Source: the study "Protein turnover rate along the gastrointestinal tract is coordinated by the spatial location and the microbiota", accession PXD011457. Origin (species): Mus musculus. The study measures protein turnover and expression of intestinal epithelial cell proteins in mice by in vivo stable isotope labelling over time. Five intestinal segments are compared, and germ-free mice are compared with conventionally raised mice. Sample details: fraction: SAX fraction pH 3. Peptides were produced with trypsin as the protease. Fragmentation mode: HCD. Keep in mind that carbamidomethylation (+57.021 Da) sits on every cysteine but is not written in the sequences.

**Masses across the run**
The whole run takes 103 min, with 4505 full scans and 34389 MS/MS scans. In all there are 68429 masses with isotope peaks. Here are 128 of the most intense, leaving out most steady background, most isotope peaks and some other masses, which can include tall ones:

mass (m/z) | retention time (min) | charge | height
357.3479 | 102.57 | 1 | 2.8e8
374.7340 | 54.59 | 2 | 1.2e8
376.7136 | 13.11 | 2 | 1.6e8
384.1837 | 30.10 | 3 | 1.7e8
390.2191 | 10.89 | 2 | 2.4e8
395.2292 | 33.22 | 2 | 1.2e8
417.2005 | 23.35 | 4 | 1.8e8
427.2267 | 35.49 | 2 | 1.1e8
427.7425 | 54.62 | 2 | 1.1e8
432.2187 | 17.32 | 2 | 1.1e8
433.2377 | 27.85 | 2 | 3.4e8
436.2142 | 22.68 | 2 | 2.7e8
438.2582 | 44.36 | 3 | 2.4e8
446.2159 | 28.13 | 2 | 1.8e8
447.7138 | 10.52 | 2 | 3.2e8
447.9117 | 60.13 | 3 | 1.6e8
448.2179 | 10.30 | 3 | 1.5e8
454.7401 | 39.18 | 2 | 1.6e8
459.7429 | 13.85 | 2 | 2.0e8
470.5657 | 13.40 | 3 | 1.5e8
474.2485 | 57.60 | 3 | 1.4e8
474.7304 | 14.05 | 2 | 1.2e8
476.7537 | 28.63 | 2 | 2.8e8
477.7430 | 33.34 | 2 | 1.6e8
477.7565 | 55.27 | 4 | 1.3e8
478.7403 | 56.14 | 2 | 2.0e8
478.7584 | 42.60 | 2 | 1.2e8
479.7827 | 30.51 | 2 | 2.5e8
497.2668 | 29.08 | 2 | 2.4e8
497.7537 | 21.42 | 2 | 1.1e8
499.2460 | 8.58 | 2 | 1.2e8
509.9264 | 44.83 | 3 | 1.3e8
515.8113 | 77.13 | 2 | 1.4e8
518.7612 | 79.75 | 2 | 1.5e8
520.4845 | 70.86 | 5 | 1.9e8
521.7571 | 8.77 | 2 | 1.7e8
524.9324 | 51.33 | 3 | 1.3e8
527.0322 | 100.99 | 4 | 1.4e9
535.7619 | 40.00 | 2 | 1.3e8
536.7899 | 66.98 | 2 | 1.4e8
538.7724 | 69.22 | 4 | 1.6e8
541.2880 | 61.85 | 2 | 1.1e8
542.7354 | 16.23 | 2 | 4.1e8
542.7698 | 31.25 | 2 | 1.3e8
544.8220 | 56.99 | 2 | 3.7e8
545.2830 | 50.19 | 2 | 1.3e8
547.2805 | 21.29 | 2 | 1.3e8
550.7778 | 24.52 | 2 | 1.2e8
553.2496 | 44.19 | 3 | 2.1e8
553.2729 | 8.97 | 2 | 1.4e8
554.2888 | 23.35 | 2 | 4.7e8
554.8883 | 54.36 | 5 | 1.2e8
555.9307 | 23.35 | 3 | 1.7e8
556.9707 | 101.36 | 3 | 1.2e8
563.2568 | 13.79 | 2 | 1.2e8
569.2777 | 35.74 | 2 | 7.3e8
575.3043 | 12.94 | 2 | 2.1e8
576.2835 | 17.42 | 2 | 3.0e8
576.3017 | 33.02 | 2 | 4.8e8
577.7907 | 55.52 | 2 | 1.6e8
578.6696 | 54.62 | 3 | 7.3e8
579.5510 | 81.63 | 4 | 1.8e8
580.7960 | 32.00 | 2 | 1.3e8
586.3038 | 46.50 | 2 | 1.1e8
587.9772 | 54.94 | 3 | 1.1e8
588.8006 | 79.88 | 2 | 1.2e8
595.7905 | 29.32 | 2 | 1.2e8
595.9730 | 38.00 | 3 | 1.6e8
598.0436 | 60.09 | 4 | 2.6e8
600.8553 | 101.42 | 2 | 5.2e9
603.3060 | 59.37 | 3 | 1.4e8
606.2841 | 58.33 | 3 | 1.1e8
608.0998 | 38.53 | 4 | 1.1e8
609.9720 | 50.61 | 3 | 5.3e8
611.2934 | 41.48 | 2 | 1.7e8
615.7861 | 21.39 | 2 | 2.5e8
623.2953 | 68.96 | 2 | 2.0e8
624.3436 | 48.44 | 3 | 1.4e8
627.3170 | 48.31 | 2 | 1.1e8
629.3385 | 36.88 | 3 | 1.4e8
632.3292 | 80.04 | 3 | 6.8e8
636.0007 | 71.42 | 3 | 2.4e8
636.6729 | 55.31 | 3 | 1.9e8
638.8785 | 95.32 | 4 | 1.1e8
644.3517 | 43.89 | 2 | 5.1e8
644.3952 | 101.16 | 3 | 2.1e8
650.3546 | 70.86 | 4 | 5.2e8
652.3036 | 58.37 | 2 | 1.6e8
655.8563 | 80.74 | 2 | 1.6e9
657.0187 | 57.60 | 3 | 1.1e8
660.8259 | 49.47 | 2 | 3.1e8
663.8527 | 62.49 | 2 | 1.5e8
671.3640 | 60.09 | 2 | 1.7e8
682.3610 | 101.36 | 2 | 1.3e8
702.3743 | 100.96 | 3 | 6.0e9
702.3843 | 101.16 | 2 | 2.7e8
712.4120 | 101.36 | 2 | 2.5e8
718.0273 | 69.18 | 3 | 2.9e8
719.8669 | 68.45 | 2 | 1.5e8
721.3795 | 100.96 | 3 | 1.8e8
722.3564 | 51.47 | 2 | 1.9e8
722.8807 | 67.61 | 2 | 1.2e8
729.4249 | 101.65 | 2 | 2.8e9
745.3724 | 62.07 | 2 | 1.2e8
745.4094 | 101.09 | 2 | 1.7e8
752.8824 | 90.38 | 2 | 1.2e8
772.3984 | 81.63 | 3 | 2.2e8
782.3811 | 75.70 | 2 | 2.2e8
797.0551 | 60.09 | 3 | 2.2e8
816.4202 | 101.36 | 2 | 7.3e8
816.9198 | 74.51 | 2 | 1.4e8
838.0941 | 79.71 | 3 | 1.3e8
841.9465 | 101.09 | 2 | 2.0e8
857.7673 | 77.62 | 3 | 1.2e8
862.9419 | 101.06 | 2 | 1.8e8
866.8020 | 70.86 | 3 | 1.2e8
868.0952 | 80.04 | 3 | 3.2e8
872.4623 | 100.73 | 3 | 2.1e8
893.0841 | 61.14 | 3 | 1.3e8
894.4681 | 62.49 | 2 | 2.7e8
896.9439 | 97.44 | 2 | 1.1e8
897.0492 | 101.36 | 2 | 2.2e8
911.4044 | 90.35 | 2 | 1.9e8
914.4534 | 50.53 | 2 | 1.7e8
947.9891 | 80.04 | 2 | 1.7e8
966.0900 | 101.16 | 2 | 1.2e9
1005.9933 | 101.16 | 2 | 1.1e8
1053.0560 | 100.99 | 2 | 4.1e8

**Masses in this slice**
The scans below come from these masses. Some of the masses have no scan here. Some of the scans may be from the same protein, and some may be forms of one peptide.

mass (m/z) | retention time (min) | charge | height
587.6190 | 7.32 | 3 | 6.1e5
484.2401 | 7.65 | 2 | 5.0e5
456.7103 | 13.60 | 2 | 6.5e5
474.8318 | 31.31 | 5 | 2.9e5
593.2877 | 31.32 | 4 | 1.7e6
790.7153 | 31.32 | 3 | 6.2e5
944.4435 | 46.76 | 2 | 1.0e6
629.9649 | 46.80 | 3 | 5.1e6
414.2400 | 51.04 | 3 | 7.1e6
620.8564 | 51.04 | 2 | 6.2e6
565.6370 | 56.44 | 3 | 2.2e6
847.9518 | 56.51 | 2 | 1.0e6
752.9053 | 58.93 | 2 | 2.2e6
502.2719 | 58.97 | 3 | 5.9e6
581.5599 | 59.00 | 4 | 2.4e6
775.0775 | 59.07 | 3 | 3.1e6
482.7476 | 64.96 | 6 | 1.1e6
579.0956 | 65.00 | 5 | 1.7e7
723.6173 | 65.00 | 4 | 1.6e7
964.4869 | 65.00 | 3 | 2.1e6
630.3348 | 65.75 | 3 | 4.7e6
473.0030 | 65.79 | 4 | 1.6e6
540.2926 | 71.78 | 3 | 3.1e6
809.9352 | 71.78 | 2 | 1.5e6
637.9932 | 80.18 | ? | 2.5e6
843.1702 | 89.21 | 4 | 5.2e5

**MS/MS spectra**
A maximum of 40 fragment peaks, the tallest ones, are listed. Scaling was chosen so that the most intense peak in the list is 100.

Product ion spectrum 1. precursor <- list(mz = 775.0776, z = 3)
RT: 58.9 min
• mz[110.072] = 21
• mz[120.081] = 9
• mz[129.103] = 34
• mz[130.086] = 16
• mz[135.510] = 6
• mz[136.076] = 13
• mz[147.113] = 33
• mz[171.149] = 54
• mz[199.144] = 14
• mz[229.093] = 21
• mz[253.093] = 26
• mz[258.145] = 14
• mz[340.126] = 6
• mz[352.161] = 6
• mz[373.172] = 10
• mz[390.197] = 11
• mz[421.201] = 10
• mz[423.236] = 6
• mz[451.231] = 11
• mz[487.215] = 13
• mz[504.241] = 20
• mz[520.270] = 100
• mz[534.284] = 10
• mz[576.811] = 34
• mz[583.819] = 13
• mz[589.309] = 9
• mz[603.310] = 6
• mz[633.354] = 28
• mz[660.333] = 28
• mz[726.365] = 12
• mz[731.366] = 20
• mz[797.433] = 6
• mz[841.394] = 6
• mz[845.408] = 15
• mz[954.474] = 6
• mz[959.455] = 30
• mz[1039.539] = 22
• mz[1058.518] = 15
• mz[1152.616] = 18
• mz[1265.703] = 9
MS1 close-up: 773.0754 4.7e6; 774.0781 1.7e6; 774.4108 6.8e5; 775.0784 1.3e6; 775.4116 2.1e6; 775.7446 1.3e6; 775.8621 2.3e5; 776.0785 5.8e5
Ion assignments:
mz,ion
520.270,b_9++
171.149,a_2
129.103,y_1-H2O
576.811,b_10++
147.113,y_1
959.455,y_9
633.354,b_11++
660.333,y_6
253.093,int. DH
1039.539,b_9
110.072,imm H
229.093,int. NN
504.241,y_4
731.366,y_7
1152.616,b_10
130.086,y_1-NH3
845.408,y_8
1058.518,y_10
199.144,b_2
258.145,y_2-H2O
487.215,y_4-NH3
451.231,b_4
390.197,y_3
373.172,y_3-NH3
1265.703,b_11
120.081,imm F
603.310,y_5
352.161,int. VDH
423.236,a_4
Best hit: VVDHFGRLDILVNNAGVNNEK [0.99]

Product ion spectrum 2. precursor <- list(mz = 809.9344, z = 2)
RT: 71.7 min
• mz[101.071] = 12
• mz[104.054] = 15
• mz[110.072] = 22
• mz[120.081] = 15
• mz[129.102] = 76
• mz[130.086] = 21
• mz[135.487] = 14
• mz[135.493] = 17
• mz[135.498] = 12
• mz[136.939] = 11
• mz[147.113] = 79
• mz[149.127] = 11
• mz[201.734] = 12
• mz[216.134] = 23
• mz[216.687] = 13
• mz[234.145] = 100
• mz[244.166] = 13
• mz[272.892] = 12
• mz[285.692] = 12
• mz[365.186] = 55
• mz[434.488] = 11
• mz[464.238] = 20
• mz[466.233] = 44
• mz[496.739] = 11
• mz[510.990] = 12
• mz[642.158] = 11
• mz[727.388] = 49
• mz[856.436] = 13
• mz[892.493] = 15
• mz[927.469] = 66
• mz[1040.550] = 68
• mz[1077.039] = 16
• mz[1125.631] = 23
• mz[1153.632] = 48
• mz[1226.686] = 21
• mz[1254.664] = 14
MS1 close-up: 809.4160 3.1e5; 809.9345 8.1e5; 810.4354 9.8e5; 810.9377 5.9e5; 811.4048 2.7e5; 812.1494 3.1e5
Ion assignments:
mz,ion
234.145,y_2
147.113,y_1
129.102,y_1-H2O
1040.550,b_9
927.469,b_8
365.186,y_3
727.388,b_6
1153.632,b_10
466.233,y_4
216.134,y_2-H2O
130.086,y_1-NH3
464.238,b_8++
104.054,imm M
856.436,b_7
Best hit: VIRGWDEALLTMSK [0.99]

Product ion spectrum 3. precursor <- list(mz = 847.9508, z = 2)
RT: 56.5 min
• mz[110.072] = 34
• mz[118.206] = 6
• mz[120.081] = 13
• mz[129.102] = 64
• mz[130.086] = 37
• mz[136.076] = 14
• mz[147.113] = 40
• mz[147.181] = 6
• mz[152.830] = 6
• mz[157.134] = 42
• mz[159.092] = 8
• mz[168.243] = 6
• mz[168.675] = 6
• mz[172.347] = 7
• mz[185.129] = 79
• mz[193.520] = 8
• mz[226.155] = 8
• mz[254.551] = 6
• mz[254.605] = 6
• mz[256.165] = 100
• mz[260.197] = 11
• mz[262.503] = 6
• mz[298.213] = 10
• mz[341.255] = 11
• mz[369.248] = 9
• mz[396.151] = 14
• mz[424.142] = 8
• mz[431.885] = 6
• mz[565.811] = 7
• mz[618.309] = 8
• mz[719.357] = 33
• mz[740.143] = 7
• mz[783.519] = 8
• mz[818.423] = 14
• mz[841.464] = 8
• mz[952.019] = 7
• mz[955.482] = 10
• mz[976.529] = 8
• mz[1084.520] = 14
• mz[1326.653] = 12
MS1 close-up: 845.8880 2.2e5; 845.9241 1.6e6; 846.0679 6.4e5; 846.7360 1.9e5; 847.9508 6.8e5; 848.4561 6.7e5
Ion assignments:
mz,ion
256.165,b_3
185.129,b_2
129.102,y_1-H2O
157.134,a_2
147.113,y_1
130.086,y_1-NH3
110.072,imm H
719.357,y_6
818.423,y_7
396.151,int. EEH
1084.520,y_9
1326.653,y_11
341.255,a_4
260.197,y_2
955.482,y_8
298.213,int. LAI
369.248,b_4
618.309,y_5
Best hit: ALAILEEHVTDENLK [0.99]

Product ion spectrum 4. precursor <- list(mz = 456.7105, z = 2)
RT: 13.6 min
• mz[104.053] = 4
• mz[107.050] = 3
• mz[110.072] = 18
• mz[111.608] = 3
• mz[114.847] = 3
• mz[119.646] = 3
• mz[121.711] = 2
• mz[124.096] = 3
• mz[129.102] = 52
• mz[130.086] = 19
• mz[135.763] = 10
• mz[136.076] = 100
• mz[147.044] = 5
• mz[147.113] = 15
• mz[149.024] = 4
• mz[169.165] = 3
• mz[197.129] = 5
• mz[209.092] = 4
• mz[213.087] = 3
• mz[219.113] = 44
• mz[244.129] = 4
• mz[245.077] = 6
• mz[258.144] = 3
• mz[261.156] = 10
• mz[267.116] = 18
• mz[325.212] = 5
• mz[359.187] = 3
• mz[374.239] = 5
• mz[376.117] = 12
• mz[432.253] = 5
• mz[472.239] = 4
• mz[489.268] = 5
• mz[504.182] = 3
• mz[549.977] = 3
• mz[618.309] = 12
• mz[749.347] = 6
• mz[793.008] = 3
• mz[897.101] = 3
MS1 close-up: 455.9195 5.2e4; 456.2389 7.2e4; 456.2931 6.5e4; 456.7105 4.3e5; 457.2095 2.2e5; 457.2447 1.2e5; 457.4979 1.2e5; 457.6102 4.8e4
Ion assignments:
mz,ion
136.076,imm Y
129.102,y_1-H2O
130.086,y_1-NH3
267.116,a_2
147.113,y_1
618.309,y_5
376.117,int. MED
261.156,y_2
749.347,y_6
245.077,int. ED
374.239,y_3
489.268,y_4
244.129,y_2-NH3
472.239,y_4-NH3
104.053,imm M
Best hit: YMEDLNK [0.99]

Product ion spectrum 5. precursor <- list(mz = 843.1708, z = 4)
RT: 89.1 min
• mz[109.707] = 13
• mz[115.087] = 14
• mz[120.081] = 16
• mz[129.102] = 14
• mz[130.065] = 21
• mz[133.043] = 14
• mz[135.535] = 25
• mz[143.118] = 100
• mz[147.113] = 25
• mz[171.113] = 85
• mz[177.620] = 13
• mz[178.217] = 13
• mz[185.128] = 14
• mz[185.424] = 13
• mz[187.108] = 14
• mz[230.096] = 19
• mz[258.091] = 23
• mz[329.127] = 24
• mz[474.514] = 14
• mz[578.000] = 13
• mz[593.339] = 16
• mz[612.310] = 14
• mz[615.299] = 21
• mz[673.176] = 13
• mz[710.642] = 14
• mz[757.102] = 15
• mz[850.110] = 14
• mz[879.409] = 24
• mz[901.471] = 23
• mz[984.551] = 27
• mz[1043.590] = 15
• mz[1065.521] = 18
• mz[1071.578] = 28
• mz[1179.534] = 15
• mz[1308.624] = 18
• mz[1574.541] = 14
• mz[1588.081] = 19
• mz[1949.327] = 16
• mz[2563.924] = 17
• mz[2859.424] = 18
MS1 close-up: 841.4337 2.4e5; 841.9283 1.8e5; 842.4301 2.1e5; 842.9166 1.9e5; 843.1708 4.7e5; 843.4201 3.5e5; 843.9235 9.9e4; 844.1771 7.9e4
Ion assignments:
mz,ion
143.118,a_2
171.113,b_2
1071.578,b_10
984.551,b_9
147.113,y_1
329.127,int. PCA
879.409,y_15++
1065.521,y_9
1308.624,y_11
1043.590,a_10
129.102,y_1-H2O
133.043,imm C(cam)
Best hit: AVVSQRLTESPCALVASQYGWSGNMERIMK via the M+1 peak [0.60]; alternatively another sequence or form [0.40]

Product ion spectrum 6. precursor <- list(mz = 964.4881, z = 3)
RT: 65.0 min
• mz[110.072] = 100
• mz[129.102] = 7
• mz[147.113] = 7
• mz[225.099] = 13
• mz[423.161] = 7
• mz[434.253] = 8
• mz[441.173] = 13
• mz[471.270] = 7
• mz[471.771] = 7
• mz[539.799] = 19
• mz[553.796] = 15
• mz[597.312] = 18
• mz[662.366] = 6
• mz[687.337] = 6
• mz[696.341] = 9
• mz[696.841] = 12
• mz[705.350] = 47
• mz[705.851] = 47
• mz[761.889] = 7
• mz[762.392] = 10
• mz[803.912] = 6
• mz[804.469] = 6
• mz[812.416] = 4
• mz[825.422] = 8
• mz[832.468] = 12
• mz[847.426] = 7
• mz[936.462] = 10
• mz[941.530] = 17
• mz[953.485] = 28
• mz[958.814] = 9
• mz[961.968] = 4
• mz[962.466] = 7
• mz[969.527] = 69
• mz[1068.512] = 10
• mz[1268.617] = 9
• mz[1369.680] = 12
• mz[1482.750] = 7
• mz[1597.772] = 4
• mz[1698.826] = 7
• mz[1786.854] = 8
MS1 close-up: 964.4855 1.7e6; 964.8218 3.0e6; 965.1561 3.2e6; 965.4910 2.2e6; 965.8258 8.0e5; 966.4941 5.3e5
Ion assignments:
mz,ion
110.072,imm H
969.527,b_8
705.851,b_12++ iso1
705.350,b_12++
953.485,y_7
597.312,b_10++
941.530,a_8
553.796,b_9++
441.173,int. HSTD
225.099,int. SH
696.841,b_12-NH3++
1369.680,y_11
832.468,b_7
762.392,b_13++ iso1
1068.512,y_8
936.462,y_7-NH3
696.341,b_12-H2O++
1268.617,y_10
958.814,prec-NH3+++
825.422,y_6
434.253,y_3
147.113,y_1
1482.750,y_12
761.889,b_13++
129.102,y_1-H2O
1698.826,y_14
962.466,y_16++ iso1
847.426,b_15-NH3++
662.366,y_5
804.469,a_7
961.968,y_16++
812.416,b_14++
1597.772,y_13
Best hit: LLRFQSSHHSTDITSLDQYVERMK [0.99]

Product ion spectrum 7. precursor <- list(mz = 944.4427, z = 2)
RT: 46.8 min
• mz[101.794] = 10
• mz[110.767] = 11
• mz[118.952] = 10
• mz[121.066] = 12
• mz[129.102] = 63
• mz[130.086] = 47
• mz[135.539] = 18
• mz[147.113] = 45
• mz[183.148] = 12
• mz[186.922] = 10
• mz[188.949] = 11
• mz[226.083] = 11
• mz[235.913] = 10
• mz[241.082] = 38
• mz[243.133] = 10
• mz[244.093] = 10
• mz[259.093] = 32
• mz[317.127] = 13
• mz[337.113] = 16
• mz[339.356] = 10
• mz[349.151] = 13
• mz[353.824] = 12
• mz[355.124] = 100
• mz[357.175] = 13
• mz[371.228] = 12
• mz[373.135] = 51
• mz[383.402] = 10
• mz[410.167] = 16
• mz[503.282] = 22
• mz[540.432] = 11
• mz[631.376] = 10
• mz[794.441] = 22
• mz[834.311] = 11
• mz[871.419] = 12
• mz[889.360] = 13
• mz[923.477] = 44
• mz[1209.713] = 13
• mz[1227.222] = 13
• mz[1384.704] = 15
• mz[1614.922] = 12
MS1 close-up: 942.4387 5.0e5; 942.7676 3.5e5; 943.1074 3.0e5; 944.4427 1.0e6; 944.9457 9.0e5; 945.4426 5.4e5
Ion assignments:
mz,ion
355.124,b_3-H2O
129.102,y_1-H2O
373.135,b_3
130.086,y_1-NH3
147.113,y_1
923.477,y_7
241.082,b_2-H2O
259.093,b_2
794.441,y_6
503.282,y_4
1384.704,y_11
357.175,int. DQI
349.151,int. GQY
317.127,int. MGQ
371.228,y_3-NH3
226.083,int. EN-H2O
834.311,b_7-H2O
631.376,y_5
244.093,int. EN
243.133,int. IE
Best hit: EENMGQYIEYKDQIK [0.99]

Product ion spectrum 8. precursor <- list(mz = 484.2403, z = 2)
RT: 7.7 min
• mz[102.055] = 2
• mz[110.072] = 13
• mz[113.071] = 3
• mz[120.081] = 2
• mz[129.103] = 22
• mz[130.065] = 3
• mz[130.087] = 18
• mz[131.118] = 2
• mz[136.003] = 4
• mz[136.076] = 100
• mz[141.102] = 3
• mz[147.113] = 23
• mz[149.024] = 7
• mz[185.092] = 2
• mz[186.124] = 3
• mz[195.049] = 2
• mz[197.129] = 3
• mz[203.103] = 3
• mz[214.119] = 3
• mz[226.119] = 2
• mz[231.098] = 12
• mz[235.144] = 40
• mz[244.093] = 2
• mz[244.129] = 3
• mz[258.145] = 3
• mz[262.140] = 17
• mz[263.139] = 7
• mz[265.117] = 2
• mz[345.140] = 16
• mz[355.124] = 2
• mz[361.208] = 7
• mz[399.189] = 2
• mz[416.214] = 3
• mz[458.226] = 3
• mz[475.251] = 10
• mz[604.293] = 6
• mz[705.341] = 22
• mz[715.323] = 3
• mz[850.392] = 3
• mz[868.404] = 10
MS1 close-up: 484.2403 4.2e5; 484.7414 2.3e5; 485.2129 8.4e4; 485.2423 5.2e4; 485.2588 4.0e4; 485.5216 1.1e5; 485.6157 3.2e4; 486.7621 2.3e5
Ion assignments:
mz,ion
136.076,imm Y
235.144,a_2
147.113,y_1
705.341,y_6
129.103,y_1-H2O
130.087,y_1-NH3
262.140,y_2
345.140,int. TEN
231.098,int. TE
868.404,y_7
475.251,y_4
361.208,y_3
263.139,b_2
604.293,y_5
214.119,int. NV
850.392,y_7-H2O
186.124,int. NV-CO
244.129,y_2-H2O
458.226,y_4-NH3
203.103,int. TE-CO
102.055,imm E
265.117,int. YT
244.093,int. EN
Best hit: VYTENVDK [0.99]

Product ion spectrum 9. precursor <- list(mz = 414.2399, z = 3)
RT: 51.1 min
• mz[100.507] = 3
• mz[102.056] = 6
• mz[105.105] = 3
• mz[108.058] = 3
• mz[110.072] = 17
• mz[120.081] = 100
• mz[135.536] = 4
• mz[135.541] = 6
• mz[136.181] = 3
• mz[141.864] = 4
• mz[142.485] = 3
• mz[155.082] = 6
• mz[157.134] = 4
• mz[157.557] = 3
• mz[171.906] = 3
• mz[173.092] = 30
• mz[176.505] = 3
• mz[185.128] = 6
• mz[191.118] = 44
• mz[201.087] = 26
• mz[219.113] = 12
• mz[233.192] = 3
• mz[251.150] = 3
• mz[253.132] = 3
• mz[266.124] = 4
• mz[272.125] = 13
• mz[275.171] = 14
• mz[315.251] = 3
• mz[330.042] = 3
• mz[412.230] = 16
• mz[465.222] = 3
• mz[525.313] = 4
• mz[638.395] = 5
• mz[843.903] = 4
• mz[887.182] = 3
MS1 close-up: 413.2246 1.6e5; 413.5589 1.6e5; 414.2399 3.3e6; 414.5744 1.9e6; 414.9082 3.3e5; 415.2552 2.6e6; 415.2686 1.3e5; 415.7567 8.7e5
Ion assignments:
mz,ion
120.081,imm F
191.118,a_2
173.092,int. AE-CO
201.087,int. AE
110.072,imm H
412.230,y_4
275.171,y_3
272.125,int. AEA
219.113,b_2
185.128,int. AL
102.056,imm E
638.395,y_6
525.313,y_5
266.124,int. HGA
157.134,int. AL-CO
251.150,int. LH
Best hit: AFAEALLLHGAK [0.90]

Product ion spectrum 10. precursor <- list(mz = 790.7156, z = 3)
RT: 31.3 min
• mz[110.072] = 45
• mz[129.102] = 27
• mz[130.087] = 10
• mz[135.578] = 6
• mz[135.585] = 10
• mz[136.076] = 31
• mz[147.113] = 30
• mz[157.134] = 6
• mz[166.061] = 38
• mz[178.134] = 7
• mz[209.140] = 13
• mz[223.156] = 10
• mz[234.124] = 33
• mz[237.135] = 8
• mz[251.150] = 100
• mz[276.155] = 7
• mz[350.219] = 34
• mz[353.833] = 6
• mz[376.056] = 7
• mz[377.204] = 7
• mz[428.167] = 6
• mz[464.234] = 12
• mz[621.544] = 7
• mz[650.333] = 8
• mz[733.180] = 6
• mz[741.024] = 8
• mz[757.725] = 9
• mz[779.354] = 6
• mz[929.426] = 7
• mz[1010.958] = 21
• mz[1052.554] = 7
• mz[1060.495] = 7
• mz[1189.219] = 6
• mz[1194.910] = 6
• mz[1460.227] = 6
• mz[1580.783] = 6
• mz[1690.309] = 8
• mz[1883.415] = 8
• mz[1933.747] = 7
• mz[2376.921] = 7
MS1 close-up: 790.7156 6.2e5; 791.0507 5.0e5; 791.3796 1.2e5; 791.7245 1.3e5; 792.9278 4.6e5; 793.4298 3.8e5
Ion assignments:
mz,ion
251.150,b_2
110.072,imm H
350.219,b_3
136.076,imm Y
147.113,y_1
129.102,y_1-H2O
1010.958,y_18++
209.140,int. HV-CO
464.234,y_4
130.087,y_1-NH3
223.156,a_2
650.333,y_6
237.135,int. HV
377.204,y_3
1060.495,y_19++
276.155,y_2
929.426,y_17++
Best hit: IHVYGYSMGYGRAQHSVSTEK [0.90]

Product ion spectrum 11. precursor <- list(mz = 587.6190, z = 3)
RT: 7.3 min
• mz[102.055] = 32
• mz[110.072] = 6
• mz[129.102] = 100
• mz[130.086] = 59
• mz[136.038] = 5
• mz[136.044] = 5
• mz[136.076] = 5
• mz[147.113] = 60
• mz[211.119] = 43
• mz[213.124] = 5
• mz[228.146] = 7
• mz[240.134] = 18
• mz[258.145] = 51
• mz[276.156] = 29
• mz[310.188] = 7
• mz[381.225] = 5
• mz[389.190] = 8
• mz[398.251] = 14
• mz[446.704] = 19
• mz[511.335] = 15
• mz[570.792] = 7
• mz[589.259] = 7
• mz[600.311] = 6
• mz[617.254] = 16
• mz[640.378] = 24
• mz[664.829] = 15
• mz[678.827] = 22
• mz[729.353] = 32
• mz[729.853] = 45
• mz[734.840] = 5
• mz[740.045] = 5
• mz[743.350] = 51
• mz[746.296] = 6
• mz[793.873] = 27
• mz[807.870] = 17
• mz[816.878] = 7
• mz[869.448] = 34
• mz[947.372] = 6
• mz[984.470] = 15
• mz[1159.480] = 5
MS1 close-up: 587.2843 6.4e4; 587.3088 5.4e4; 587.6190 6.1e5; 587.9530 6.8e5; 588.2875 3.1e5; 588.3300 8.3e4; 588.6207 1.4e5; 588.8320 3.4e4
Ion assignments:
mz,ion
129.102,y_1-H2O
147.113,y_1
130.086,y_1-NH3
743.350,b_13++
258.145,y_2-H2O
211.119,b_2-NH3
869.448,b_8
102.055,imm E
276.156,y_2
640.378,b_6
678.827,b_12++
446.704,y_7++
807.870,b_14++
511.335,b_5
984.470,b_9
398.251,b_4
389.190,y_6++
570.792,b_10++
228.146,b_2
310.188,b_3-NH3
734.840,b_13-NH3++
381.225,b_4-NH3
Best hit: ARVALENDDRSEEEK [0.99]

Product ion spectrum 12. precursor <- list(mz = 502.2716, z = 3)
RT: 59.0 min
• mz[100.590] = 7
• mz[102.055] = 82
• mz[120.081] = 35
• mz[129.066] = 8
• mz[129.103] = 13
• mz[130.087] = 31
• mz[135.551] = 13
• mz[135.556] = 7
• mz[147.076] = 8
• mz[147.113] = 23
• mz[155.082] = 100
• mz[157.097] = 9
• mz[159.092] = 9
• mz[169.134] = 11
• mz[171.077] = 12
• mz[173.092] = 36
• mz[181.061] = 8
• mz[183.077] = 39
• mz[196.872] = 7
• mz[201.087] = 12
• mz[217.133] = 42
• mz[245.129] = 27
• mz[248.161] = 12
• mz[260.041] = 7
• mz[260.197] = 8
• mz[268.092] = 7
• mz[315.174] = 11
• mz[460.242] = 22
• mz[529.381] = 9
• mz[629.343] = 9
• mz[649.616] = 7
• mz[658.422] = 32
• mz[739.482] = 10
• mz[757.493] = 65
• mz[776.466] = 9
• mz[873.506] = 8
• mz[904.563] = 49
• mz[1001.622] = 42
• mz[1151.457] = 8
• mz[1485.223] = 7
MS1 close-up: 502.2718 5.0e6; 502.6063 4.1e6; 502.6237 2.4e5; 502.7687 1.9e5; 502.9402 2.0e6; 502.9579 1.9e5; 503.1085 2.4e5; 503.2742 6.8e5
Ion assignments:
mz,ion
102.055,a_1
757.493,y_6
904.563,y_7
217.133,int. PF-CO
1001.622,y_8
183.077,b_2-H2O
173.092,a_2
120.081,imm F
658.422,y_5
130.087,y_1-NH3
245.129,int. PF
147.113,y_1
129.103,y_1-H2O
201.087,b_2
739.482,y_6-H2O
529.381,y_4
629.343,int. PFVER
260.197,y_2
Best hit: EAESSPFVERLLK [0.99]

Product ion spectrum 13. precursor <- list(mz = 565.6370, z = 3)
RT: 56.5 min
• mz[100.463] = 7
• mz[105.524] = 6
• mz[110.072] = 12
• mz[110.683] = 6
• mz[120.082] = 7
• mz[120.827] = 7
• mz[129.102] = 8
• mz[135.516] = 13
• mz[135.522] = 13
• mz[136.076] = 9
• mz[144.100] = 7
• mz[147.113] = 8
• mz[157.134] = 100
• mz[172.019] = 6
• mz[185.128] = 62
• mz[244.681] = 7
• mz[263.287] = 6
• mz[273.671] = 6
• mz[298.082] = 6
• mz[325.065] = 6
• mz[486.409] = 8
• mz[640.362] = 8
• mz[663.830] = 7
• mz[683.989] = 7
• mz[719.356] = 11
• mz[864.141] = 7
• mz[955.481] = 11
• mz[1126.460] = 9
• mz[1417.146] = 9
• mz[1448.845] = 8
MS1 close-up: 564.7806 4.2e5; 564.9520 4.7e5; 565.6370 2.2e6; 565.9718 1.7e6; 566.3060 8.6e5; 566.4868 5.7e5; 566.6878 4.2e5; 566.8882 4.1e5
Same neutral mass as scan 3, at another charge and at about the same time. Recurring here: scan 3's b_2, y_1, y_6 and y_8.
Ion assignments:
mz,ion
157.134,a_2
185.128,b_2
110.072,imm H
955.481,y_8
719.356,y_6
147.113,y_1
129.102,y_1-H2O
663.830,y_11++
Best hit: ALAILEEHVTDENLK [0.90]

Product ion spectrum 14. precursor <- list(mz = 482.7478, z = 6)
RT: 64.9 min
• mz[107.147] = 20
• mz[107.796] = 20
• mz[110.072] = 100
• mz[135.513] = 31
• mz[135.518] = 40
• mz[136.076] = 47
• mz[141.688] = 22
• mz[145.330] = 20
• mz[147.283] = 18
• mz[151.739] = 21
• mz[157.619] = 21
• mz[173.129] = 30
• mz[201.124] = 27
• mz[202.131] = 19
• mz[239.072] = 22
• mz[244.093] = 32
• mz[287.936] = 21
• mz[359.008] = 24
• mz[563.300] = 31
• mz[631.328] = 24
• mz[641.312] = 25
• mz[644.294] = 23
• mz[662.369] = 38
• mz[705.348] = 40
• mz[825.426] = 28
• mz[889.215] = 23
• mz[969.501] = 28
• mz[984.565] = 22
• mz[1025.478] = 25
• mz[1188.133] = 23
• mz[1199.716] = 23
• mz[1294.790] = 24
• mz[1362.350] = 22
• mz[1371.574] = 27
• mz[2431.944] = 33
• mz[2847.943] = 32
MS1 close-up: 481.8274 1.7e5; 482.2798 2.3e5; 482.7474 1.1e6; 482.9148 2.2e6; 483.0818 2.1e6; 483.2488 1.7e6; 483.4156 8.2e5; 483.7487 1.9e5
Same neutral mass as scan 6, at another charge and at about the same time. The peaks in common include scan 6's b_12++, y_5 and y_6.
Ion assignments:
mz,ion
110.072,imm H
136.076,imm Y
705.348,b_12++
662.369,y_5
563.300,y_4
825.426,y_6
Best hit: LLRFQSSHHSTDITSLDQYVERMK [0.60]; alternatively another sequence or form [0.40]

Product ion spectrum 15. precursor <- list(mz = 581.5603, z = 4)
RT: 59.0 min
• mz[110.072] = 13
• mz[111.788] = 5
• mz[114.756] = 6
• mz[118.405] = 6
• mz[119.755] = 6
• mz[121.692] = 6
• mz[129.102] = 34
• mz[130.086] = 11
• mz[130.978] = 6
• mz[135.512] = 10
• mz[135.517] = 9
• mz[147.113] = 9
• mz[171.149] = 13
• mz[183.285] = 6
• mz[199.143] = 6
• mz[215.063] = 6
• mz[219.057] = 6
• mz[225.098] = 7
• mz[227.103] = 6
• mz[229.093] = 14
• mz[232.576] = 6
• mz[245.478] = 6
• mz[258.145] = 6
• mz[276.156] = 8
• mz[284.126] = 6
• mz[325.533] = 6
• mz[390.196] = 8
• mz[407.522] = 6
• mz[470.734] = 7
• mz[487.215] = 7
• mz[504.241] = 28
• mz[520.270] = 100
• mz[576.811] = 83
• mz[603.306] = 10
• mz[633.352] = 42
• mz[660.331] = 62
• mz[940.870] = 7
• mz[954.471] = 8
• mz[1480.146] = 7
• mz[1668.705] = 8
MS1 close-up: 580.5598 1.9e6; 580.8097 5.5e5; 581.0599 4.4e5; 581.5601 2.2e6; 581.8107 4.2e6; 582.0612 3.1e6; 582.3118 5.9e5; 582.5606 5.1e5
Same neutral mass as scan 1, at another charge and at about the same time. The peaks in common include that scan's b_9++, b_10++, b_11++, y_1, y_3, y_4, y_5 and y_6.
Ion assignments:
mz,ion
520.270,b_9++
576.811,b_10++
660.331,y_6
633.352,b_11++
129.102,y_1-H2O
504.241,y_4
229.093,int. NN
171.149,a_2
110.072,imm H
130.086,y_1-NH3
603.306,y_5
147.113,y_1
390.196,y_3
276.156,y_2
487.215,y_4-NH3
258.145,y_2-H2O
199.143,b_2
Best hit: VVDHFGRLDILVNNAGVNNEK [0.99]

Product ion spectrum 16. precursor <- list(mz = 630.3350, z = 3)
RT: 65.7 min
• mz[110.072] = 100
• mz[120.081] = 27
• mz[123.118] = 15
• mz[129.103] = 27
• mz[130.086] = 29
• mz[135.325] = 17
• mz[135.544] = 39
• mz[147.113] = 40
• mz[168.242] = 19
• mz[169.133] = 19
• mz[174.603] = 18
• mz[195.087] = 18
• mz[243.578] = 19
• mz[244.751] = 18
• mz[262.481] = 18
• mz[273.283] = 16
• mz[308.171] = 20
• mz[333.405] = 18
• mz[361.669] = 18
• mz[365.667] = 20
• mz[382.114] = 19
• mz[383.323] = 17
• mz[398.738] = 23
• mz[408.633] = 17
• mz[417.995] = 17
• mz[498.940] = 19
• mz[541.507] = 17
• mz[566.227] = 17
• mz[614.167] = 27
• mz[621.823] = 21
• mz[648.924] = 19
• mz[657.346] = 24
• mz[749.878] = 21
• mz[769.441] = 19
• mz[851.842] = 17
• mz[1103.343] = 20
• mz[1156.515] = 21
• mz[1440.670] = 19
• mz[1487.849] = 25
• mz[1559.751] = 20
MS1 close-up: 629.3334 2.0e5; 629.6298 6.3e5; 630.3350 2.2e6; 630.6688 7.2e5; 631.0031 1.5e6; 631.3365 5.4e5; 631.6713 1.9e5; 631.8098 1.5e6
Ion assignments:
mz,ion
110.072,imm H
147.113,y_1
130.086,y_1-NH3
120.081,imm F
129.103,y_1-H2O
657.346,b_13++
749.878,b_15++
621.823,b_12++
308.171,b_3
195.087,b_2
Best hit: HGIIGFTRSAAMAANLMK [0.90]

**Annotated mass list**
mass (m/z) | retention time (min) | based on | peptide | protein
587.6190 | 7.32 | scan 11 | ARVALENDDRSEEEK | Atxn2
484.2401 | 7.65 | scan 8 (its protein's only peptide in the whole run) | VYTENVDK | Esyt2 (rests on one peptide)
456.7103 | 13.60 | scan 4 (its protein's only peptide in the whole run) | YMEDLNK | Mtrf1 (rests on one peptide)
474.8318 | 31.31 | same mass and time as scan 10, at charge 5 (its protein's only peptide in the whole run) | IHVYGYSMGYGRAQHSVSTEK | Phpt1 (rests on one peptide)
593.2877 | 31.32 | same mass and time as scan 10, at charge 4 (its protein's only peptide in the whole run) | IHVYGYSMGYGRAQHSVSTEK | Phpt1 (rests on one peptide)
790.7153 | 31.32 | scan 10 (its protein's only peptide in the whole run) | IHVYGYSMGYGRAQHSVSTEK | Phpt1 (rests on one peptide)
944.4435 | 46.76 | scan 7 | EENMGQYIEYKDQIK | Hpgd
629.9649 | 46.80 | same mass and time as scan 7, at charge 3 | EENMGQYIEYKDQIK | Hpgd
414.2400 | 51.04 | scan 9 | AFAEALLLHGAK | Hpgd
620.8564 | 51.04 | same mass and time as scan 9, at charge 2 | AFAEALLLHGAK | Hpgd
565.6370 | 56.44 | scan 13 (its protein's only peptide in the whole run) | ALAILEEHVTDENLK | Oxld1 (rests on one peptide)
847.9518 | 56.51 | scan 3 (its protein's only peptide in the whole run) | ALAILEEHVTDENLK | Oxld1 (rests on one peptide)
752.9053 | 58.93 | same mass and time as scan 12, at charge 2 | EAESSPFVERLLK | Hsp90b1
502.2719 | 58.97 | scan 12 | EAESSPFVERLLK | Hsp90b1
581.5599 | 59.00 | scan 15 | VVDHFGRLDILVNNAGVNNEK | Hpgd
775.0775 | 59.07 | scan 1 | VVDHFGRLDILVNNAGVNNEK | Hpgd
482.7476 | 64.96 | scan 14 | LLRFQSSHHSTDITSLDQYVERMK (uncertain) | Hsp90b1, if the peptide is right
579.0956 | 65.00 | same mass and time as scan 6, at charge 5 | LLRFQSSHHSTDITSLDQYVERMK | Hsp90b1
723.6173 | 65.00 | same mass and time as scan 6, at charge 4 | LLRFQSSHHSTDITSLDQYVERMK | Hsp90b1
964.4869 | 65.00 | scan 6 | LLRFQSSHHSTDITSLDQYVERMK | Hsp90b1
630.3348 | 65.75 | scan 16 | HGIIGFTRSAAMAANLMK | Hpgd
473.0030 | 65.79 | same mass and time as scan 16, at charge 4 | HGIIGFTRSAAMAANLMK | Hpgd
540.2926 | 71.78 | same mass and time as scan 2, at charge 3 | VIRGWDEALLTMSK | Fkbp3
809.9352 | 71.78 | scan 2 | VIRGWDEALLTMSK | Fkbp3
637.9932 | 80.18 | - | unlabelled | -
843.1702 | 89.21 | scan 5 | AVVSQRLTESPCALVASQYGWSGNMERIMK via the M+1 peak (uncertain) | Hsp90b1, if the peptide is right

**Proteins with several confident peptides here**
- Scans 1, 7, 9, 15 and 16: 4 peptides of 15-hydroxyprostaglandin dehydrogenase [NAD(+)] (Hpgd, Q8VCC1). These scans cover residues 20-31, 78-98, 156-173 and 197-211 of its 269 residues.
- Scans 6 and 12: 2 peptides of Endoplasmin (Hsp90b1, P08113). These scans cover residues 509-532 and 548-560 of its 802 residues. Scans 5 and 14 may belong here too.